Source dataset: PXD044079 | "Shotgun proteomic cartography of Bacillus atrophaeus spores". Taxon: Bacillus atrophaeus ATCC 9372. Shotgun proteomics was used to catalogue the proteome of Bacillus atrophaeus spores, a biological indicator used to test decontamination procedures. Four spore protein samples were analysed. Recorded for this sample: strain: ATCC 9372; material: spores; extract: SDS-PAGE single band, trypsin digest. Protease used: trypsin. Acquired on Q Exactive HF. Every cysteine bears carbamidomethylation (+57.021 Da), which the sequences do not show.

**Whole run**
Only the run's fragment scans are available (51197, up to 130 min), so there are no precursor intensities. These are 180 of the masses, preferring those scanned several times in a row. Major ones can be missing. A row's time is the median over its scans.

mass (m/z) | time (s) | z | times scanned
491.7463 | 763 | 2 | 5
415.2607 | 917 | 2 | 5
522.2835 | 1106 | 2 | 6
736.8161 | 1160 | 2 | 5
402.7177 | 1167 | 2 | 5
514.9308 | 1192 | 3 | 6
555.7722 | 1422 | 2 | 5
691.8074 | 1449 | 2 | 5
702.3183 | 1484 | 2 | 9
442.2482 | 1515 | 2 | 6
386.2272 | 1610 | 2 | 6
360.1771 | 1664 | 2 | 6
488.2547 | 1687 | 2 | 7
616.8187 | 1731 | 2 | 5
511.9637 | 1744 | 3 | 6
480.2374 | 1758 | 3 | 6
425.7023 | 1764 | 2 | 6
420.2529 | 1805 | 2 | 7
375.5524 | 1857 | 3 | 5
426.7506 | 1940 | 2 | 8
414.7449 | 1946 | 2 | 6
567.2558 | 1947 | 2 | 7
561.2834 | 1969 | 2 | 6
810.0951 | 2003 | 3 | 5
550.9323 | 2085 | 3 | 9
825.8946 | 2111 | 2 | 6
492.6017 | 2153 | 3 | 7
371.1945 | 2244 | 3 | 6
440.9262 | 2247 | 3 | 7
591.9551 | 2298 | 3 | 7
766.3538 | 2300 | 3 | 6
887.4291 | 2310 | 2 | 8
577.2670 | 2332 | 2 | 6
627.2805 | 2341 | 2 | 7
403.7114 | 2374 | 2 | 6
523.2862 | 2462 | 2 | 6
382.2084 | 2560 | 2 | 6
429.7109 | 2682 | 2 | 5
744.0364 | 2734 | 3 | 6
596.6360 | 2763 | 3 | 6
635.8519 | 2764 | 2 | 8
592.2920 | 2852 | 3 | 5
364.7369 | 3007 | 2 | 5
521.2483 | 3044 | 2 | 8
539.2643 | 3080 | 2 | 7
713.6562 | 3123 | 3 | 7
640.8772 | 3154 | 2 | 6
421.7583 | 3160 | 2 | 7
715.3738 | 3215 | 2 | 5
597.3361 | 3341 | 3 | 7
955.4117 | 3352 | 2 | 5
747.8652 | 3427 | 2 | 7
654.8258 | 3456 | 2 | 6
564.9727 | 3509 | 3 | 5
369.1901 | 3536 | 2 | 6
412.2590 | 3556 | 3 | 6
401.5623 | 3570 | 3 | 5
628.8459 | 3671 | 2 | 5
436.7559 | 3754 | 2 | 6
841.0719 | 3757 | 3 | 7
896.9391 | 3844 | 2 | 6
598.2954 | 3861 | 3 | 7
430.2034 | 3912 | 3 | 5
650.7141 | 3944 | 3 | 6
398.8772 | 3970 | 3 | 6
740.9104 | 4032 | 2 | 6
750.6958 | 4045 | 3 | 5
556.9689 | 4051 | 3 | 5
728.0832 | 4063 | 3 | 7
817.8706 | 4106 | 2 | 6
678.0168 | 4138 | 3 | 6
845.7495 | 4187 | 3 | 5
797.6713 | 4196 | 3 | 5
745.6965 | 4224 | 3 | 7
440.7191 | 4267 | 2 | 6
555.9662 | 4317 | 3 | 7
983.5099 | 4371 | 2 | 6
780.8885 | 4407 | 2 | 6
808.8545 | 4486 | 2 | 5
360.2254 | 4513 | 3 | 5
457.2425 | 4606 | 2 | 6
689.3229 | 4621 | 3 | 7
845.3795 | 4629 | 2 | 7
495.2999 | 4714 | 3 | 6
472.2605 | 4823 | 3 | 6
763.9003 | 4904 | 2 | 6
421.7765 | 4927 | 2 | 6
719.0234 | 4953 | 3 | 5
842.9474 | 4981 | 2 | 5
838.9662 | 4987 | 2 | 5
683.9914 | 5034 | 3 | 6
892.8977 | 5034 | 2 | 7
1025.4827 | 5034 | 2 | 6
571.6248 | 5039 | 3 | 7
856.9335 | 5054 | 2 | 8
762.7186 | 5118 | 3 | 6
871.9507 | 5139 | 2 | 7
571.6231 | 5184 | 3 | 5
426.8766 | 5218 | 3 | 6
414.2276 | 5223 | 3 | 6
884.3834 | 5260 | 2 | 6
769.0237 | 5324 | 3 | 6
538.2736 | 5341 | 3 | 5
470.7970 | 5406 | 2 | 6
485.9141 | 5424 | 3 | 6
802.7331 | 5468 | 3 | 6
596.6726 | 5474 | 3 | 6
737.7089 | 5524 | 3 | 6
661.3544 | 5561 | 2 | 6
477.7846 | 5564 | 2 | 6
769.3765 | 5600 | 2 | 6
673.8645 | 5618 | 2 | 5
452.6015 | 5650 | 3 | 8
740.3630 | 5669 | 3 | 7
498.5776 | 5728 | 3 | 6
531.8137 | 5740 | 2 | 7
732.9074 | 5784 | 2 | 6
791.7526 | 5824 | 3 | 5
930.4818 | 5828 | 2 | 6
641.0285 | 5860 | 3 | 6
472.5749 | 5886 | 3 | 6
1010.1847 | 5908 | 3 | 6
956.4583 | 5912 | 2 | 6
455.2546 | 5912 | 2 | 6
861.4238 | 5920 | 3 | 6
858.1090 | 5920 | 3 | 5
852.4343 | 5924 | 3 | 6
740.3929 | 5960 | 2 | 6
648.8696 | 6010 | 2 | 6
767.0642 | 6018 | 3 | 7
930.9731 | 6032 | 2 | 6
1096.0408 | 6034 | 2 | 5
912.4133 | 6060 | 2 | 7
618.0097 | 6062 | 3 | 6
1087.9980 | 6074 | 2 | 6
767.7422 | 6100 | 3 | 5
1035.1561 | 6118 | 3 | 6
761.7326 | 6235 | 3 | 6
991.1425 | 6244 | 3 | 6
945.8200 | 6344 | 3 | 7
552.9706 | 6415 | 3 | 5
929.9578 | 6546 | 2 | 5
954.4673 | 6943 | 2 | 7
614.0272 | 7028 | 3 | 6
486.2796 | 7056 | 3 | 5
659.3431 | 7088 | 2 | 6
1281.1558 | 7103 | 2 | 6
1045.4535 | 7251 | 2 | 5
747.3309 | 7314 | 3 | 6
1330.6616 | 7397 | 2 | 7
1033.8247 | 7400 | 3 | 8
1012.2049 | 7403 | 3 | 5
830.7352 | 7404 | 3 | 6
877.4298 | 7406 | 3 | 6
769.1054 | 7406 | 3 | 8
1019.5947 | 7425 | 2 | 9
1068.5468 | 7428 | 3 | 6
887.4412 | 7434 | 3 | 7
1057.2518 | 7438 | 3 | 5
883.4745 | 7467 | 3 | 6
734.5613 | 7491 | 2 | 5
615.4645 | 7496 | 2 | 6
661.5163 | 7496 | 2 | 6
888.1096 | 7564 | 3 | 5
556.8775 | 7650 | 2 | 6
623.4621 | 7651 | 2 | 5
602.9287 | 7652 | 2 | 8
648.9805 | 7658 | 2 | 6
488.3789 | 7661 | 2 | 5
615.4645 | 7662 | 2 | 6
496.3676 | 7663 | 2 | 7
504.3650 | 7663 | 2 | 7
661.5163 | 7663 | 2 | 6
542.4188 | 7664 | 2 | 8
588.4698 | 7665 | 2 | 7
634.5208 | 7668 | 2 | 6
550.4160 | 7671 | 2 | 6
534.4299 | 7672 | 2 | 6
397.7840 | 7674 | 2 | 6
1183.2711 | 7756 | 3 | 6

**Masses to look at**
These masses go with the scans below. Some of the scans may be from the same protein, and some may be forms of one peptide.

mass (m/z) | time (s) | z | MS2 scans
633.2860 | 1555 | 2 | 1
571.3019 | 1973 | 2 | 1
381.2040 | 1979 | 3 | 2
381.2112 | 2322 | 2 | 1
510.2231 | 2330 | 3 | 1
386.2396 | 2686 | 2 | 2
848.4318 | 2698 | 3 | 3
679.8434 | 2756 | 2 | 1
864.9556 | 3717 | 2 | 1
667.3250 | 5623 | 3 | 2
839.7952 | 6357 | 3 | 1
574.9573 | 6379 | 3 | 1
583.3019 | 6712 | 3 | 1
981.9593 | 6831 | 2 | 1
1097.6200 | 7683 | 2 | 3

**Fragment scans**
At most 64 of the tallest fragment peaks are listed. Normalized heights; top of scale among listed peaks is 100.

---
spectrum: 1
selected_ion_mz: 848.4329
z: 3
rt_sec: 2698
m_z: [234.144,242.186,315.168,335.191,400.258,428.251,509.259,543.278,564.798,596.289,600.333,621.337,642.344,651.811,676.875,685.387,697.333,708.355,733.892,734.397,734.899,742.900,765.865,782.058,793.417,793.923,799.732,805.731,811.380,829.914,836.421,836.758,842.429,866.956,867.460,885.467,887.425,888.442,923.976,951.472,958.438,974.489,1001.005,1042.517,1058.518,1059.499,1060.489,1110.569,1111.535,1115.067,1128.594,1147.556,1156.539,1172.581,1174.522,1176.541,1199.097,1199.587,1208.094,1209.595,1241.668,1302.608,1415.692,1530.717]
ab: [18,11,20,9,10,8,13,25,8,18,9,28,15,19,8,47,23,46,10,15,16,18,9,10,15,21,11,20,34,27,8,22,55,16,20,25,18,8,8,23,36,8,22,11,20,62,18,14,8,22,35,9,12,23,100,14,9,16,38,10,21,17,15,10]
Rank 1: no reliable match

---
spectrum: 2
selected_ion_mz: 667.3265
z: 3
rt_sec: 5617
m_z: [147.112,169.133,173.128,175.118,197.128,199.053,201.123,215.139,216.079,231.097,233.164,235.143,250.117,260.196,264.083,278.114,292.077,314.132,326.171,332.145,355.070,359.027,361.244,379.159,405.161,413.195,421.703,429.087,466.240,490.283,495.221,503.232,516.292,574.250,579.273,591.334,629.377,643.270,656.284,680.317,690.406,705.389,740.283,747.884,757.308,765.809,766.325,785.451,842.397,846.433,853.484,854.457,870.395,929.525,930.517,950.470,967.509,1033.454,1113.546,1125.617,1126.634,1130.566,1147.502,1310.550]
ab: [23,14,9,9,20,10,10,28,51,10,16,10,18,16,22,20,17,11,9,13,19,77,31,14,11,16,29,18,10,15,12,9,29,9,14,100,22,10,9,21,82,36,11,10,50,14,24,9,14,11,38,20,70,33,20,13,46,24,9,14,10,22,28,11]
Rank 1: CMLTHGGIYNYVTETIK 99%
From: Acyl-CoA ligase (BATR1942_20805, A0ABM5M4F2)
Fragment ions: 147.112 [y1]; 173.128 [internal VT-CO]; 197.128 [internal LT-H2O]; 201.123 [internal VT]; 215.139 [internal LT]; 231.097 [internal TE]; 250.117 [internal YN-CO]; 260.196 [y2]; 264.083 [a2]; 278.114 [internal YN]; 292.077 [b2]; 314.132 [internal TET-H2O]; 332.145 [internal TET]; 361.244 [y3]; 379.159 [b7(2+)]; 405.161 [b3]; 490.283 [y4]; 574.250 [b10(2+)]; 591.334 [y5]; 643.270 [b5]; 690.406 [y6]; 747.884 [y13(2+)]; 757.308 [b7]; 842.397 [a8]; 846.433 [y15-NH3(2+)]; 870.395 [b8]; 950.470 [y8-NH3]; 967.509 [y8]; 1033.454 [b9]; 1113.546 [y9-NH3]; 1130.566 [y9]; 1147.502 [b10]; 1310.550 [b11]

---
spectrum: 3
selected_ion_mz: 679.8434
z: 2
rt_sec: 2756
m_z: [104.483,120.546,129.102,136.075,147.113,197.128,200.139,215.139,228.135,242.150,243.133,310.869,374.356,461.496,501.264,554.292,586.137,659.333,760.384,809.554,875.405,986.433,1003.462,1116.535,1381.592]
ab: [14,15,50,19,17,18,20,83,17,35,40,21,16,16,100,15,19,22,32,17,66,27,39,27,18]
Rank 1: EILQDTSAPQEK 99%
From: Phosphorylated protein phosphatase (BATR1942_05675, A0ABN3Z7X7)
Fragment ions: 129.102 [y1-H2O]; 147.113 [y1]; 215.139 [a2]; 242.150 [internal LQ]; 243.133 [b2]; 501.264 [y4]; 554.292 [y5-H2O]; 659.333 [y6]; 760.384 [y7]; 875.405 [y8]; 986.433 [y9-NH3]; 1003.462 [y9]; 1116.535 [y10]

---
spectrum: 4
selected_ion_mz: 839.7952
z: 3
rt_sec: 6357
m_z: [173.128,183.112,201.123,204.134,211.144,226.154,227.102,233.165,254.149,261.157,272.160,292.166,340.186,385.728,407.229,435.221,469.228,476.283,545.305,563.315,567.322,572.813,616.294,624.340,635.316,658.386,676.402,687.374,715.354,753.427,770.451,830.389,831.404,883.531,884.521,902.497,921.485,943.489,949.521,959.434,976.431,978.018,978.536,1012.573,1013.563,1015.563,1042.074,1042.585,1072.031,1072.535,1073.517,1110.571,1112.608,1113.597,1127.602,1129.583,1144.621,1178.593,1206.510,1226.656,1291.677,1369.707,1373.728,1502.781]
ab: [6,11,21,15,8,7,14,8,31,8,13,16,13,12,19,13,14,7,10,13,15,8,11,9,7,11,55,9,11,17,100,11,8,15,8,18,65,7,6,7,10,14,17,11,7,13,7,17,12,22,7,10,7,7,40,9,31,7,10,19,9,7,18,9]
Rank 1: LSAYKIPEIEFVDELPKNNLGK 99%
From: Acyl-CoA ligase (BATR1942_20805, A0ABM5M4F2)
Fragment ions: 173.128 [a2]; 183.112 [b2-H2O]; 201.123 [b2]; 204.134 [y2]; 211.144 [internal IP]; 226.154 [internal PK]; 227.102 [internal PE]; 254.149 [b3-H2O]; 272.160 [b3]; 292.166 [internal YK]; 340.186 [internal IPE]; 385.728 [y7(2+)]; 407.229 [a4]; 435.221 [b4]; 469.228 [internal PEIE]; 476.283 [internal AYKI]; 545.305 [y5]; 563.315 [b5]; 567.322 [internal PKNNL]; 572.813 [b10(2+)]; 616.294 [internal PEIEF]; 624.340 [internal PKNNLG]; 658.386 [b6-H2O]; 676.402 [b6]; 687.374 [y12(2+)]; 753.427 [y7-NH3]; 770.451 [y7]; 883.531 [y8]; 902.497 [b8]; 921.485 [y16(2+)]; 978.018 [y17(2+)]; 1012.573 [y9]; 1015.563 [b9]; 1042.074 [y18(2+)]; 1110.571 [y10-NH3]; 1127.602 [y10]; 1144.621 [b10]; 1226.656 [y11]; 1291.677 [b11]; 1373.728 [y12]; 1502.781 [y13]

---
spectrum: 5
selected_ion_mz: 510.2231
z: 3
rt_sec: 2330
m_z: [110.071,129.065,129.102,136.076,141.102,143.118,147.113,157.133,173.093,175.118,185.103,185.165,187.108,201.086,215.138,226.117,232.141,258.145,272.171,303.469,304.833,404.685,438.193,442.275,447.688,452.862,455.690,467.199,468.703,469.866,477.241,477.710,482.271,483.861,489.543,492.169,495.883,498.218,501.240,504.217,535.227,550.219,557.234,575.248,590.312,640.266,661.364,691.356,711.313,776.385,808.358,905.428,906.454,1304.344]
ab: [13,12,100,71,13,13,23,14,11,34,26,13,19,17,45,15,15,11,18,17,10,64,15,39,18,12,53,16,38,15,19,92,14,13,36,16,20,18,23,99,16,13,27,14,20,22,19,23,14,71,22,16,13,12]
Rank 1: unassigned

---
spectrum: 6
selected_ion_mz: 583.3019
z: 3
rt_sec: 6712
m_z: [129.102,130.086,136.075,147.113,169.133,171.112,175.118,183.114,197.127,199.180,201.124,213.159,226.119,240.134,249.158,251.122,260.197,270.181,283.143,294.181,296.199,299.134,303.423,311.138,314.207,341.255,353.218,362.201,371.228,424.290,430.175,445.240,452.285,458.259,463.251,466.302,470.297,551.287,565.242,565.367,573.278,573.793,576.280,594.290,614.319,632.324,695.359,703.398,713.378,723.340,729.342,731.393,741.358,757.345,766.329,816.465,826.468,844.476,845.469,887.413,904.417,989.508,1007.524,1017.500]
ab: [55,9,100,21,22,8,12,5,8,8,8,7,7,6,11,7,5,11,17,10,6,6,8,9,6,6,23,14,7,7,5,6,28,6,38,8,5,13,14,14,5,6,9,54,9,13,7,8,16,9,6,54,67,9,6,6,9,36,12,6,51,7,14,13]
Rank 1: KTDLSSVLYFMTGGTK 99%
From: Acyl-CoA ligase (BATR1942_20805, A0ABM5M4F2)
Fragment ions: 129.102 [y1-H2O]; 130.086 [y1-NH3]; 136.075 [immonium Y]; 147.113 [y1]; 183.114 [internal LS-H2O]; 201.124 [internal LS]; 213.159 [internal VL]; 283.143 [internal YF-CO]; 311.138 [internal YF]; 362.201 [y4]; 445.240 [y5-H2O]; 458.259 [b4]; 463.251 [y5]; 576.280 [y6-H2O]; 594.290 [y6]; 614.319 [b6-H2O]; 632.324 [b6]; 703.398 [a7]; 713.378 [b7-H2O]; 723.340 [y7-H2O]; 731.393 [b7]; 741.358 [y7]; 826.468 [b8-H2O]; 844.476 [b8]; 904.417 [y8]; 1007.524 [b9]; 1017.500 [y9]

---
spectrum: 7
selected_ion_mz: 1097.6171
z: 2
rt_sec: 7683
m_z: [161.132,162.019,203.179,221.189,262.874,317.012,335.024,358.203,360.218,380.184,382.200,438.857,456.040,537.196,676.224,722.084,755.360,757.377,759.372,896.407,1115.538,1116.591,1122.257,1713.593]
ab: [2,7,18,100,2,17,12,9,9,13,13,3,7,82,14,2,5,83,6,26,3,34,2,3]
Rank 1: not identified

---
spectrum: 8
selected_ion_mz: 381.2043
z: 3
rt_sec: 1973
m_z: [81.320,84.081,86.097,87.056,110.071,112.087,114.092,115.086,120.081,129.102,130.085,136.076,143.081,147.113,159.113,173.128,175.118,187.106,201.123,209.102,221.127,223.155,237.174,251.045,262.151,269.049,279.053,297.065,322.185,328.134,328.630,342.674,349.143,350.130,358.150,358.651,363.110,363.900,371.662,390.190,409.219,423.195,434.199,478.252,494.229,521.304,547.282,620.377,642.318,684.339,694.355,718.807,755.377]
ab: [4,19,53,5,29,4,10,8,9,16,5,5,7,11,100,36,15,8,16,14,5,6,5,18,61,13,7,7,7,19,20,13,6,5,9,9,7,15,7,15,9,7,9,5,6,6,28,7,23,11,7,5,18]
Rank 1: SVTVAHIGDSR 99%
From: Phosphorylated protein phosphatase (BATR1942_05675, A0ABN3Z7X7)
Fragment ions: 86.097 [immonium L/I]; 110.071 [immonium H]; 112.087 [immonium R-NH3]; 159.113 [a2]; 173.128 [internal VT-CO]; 175.118 [y1]; 187.106 [b2]; 201.123 [internal VT]; 209.102 [internal AH]; 262.151 [y2]; 322.185 [internal AHI]; 342.674 [y6(2+)]; 409.219 [internal TVAH]; 423.195 [internal HIGD]; 434.199 [y4]; 478.252 [y9(2+)]; 547.282 [y5]; 684.339 [y6]; 755.377 [y7]

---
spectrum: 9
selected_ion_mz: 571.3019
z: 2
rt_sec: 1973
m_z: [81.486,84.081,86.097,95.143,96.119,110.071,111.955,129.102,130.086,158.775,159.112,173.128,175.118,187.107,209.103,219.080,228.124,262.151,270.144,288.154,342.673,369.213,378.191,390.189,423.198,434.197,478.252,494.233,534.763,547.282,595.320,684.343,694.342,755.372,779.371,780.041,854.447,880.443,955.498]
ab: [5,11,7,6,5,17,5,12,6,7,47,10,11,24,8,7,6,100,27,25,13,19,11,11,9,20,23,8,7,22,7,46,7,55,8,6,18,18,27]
The same neutral mass as scan 8, at another charge and at about the same time. The peaks in common include that scan's y1, y2, y4, y5, y6, y6(2+), y7 and y9(2+).
Rank 1: SVTVAHIGDSR 99%
From: Phosphorylated protein phosphatase (BATR1942_05675, A0ABN3Z7X7)
Fragment ions: 86.097 [immonium L/I]; 110.071 [immonium H]; 159.112 [a2]; 175.118 [y1]; 187.107 [b2]; 209.103 [internal AH]; 262.151 [y2]; 270.144 [b3-H2O]; 288.154 [b3]; 342.673 [y6(2+)]; 369.213 [b4-H2O]; 378.191 [y7(2+)]; 423.198 [internal HIGD]; 434.197 [y4]; 478.252 [y9(2+)]; 547.282 [y5]; 595.320 [b6]; 684.343 [y6]; 755.372 [y7]; 854.447 [y8]; 880.443 [b9]; 955.498 [y9]

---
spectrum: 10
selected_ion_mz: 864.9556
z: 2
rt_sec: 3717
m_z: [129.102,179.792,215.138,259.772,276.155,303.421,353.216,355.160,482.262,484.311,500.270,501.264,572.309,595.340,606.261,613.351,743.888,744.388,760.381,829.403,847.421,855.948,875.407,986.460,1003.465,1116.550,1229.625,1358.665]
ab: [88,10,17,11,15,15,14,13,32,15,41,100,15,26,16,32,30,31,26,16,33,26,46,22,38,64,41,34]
Compared with scan 3, this peptide measures about 370.22 Da heavier. Shared peaks include that scan's y4, y7, y8, y9 and y10. Moved by the same mass: that scan's b2 to 613.351 (b5 here).
Rank 1: ELKEILQDTSAPQEK 99%
From: Phosphorylated protein phosphatase (BATR1942_05675, A0ABN3Z7X7)
Fragment ions: 129.102 [y1-H2O]; 215.138 [a2]; 276.155 [y2]; 353.216 [b3-H2O]; 355.160 [internal PQE]; 482.262 [b4-H2O]; 484.311 [internal LKEI]; 500.270 [b4]; 501.264 [y4]; 595.340 [b5-H2O]; 613.351 [b5]; 743.888 [y13(2+)]; 744.388 [y13(2+) 13C]; 760.381 [y7]; 855.948 [precursor-H2O(2+)]; 875.407 [y8]; 1003.465 [y9]; 1116.550 [y10]; 1229.625 [y11]; 1358.665 [y12]

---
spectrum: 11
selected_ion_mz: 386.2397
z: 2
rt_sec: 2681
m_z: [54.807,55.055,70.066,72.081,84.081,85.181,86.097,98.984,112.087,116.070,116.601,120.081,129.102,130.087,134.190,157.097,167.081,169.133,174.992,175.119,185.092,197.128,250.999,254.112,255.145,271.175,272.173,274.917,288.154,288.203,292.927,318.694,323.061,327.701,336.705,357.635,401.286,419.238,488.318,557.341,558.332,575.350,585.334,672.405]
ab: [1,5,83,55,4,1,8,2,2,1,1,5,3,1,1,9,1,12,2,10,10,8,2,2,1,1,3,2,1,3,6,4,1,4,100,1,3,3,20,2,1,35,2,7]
Rank 1: VPSSLIR 99%
From: Acyl-CoA ligase (BATR1942_20805, A0ABM5M4F2)
Fragment ions: 70.066 [immonium P]; 72.081 [immonium V]; 86.097 [immonium L/I]; 112.087 [immonium R-NH3]; 157.097 [internal PS-CO]; 167.081 [internal PS-H2O]; 169.133 [a2]; 175.119 [y1]; 185.092 [internal PS]; 197.128 [b2]; 271.175 [y2-NH3]; 288.154 [internal SSL]; 288.203 [y2]; 327.701 [y6-H2O(2+)]; 336.705 [y6(2+)]; 401.286 [y3]; 488.318 [y4]; 557.341 [y5-H2O]; 575.350 [y5]; 672.405 [y6]

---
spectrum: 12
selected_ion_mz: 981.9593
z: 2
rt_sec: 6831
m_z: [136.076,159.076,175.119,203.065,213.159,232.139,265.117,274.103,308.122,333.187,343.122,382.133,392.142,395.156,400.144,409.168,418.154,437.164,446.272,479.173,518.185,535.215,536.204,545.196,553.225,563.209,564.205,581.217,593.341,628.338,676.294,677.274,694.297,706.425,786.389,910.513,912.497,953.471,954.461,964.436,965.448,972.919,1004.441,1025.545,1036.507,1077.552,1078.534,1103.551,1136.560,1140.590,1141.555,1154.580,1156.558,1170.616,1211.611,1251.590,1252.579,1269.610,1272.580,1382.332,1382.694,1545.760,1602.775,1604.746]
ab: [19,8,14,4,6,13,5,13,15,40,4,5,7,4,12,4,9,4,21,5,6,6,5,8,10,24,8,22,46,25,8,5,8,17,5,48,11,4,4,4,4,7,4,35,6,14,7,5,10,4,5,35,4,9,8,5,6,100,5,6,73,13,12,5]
Rank 1: TGDSGYIDEDGFIFITGR 99%
From: Acyl-CoA ligase (BATR1942_20805, A0ABM5M4F2)
Fragment ions: 136.076 [immonium Y]; 159.076 [b2]; 175.119 [y1]; 203.065 [internal DS]; 232.139 [y2]; 274.103 [b3]; 308.122 [internal SGY]; 333.187 [y3]; 343.122 [b4-H2O]; 400.144 [b5-H2O]; 418.154 [b5]; 446.272 [y4]; 553.225 [a6]; 563.209 [b6-H2O]; 581.217 [b6]; 593.341 [y5]; 676.294 [b7-H2O]; 694.297 [b7]; 706.425 [y6]; 910.513 [y8]; 1025.545 [y9]; 1136.560 [y10-H2O]; 1154.580 [y10]; 1251.590 [y11-H2O]; 1252.579 [y11-NH3]; 1269.610 [y11]; 1382.694 [y12]; 1545.760 [y13]; 1602.775 [y14]

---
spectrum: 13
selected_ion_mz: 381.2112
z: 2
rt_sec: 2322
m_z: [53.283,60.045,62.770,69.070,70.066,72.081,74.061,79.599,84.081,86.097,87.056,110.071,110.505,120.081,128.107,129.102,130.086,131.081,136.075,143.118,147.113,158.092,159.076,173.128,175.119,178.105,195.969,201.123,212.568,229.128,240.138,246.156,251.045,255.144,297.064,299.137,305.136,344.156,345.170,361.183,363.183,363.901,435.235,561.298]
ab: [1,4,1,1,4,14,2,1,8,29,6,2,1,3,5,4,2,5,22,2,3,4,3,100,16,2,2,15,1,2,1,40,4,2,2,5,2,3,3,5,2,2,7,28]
Rank 1: SISIDAR 95%
From: Phosphorylated protein phosphatase (BATR1942_05675, A0ABN3Z7X7)
Fragment ions: 60.045 [a1]; 86.097 [immonium L/I]; 158.092 [y1-NH3]; 173.128 [a2]; 175.119 [y1]; 201.123 [b2]; 229.128 [y2-NH3]; 246.156 [y2]; 344.156 [y3-NH3]; 361.183 [y3]; 561.298 [y5]

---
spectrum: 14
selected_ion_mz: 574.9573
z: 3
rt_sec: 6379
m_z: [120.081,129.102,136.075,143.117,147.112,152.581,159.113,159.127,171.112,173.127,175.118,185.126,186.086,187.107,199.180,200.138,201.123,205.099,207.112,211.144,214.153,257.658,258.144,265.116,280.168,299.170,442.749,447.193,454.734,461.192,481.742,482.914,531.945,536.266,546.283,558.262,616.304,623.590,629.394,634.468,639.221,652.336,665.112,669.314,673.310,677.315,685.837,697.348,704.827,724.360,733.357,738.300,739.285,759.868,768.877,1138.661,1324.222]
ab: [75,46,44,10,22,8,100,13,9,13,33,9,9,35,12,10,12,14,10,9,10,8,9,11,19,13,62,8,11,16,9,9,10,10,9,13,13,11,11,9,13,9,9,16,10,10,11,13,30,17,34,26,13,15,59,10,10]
Rank 1: no confident match

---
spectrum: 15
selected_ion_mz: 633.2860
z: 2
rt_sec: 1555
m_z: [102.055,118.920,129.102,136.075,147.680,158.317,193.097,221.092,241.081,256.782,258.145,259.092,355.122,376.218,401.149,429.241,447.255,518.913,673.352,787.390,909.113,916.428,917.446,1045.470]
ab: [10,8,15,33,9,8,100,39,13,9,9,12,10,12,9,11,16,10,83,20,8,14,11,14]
Rank 1: GYEENPEATQK 99%
From: Acyl-CoA ligase (BATR1942_20805, A0ABM5M4F2)
Fragment ions: 102.055 [immonium E]; 129.102 [y1-H2O]; 136.075 [immonium Y]; 193.097 [a2]; 221.092 [b2]; 241.081 [internal EE-H2O]; 258.145 [y2-NH3]; 259.092 [internal EE]; 376.218 [y3]; 429.241 [y4-H2O]; 447.255 [y4]; 673.352 [y6]; 787.390 [y7]; 916.428 [y8]; 1045.470 [y9]

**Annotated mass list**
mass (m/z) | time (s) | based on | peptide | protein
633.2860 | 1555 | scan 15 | GYEENPEATQK | Acyl-CoA ligase (A0ABM5M4F2)
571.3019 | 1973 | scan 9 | SVTVAHIGDSR | Phosphorylated protein phosphatase (A0ABN3Z7X7)
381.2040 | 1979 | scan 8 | SVTVAHIGDSR | Phosphorylated protein phosphatase (A0ABN3Z7X7)
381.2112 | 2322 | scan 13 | SISIDAR | Phosphorylated protein phosphatase (A0ABN3Z7X7)
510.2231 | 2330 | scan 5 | not assigned | -
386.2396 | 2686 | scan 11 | VPSSLIR | Acyl-CoA ligase (A0ABM5M4F2)
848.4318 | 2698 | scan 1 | not assigned | -
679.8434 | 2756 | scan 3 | EILQDTSAPQEK | Phosphorylated protein phosphatase (A0ABN3Z7X7)
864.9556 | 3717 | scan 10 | ELKEILQDTSAPQEK | Phosphorylated protein phosphatase (A0ABN3Z7X7)
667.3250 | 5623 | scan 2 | CMLTHGGIYNYVTETIK | Acyl-CoA ligase (A0ABM5M4F2)
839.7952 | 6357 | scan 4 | LSAYKIPEIEFVDELPKNNLGK | Acyl-CoA ligase (A0ABM5M4F2)
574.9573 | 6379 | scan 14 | not assigned | -
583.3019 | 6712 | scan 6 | KTDLSSVLYFMTGGTK | Acyl-CoA ligase (A0ABM5M4F2)
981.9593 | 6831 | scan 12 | TGDSGYIDEDGFIFITGR | Acyl-CoA ligase (A0ABM5M4F2)
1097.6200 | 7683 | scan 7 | not assigned | -

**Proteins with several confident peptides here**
- Scans 2, 4, 6, 11, 12 and 15: 6 peptides of Acyl-CoA ligase (BATR1942_20805, A0ABM5M4F2). These scans cover residues 176-192, 268-290, 364-374, 383-400 and 469-490 of its 503 residues.
- Scans 3, 8, 9, 10 and 13: 4 peptides of Phosphorylated protein phosphatase (BATR1942_05675, A0ABN3Z7X7). These scans cover residues 115-125, 176-182 and 207-221 of its 256 residues.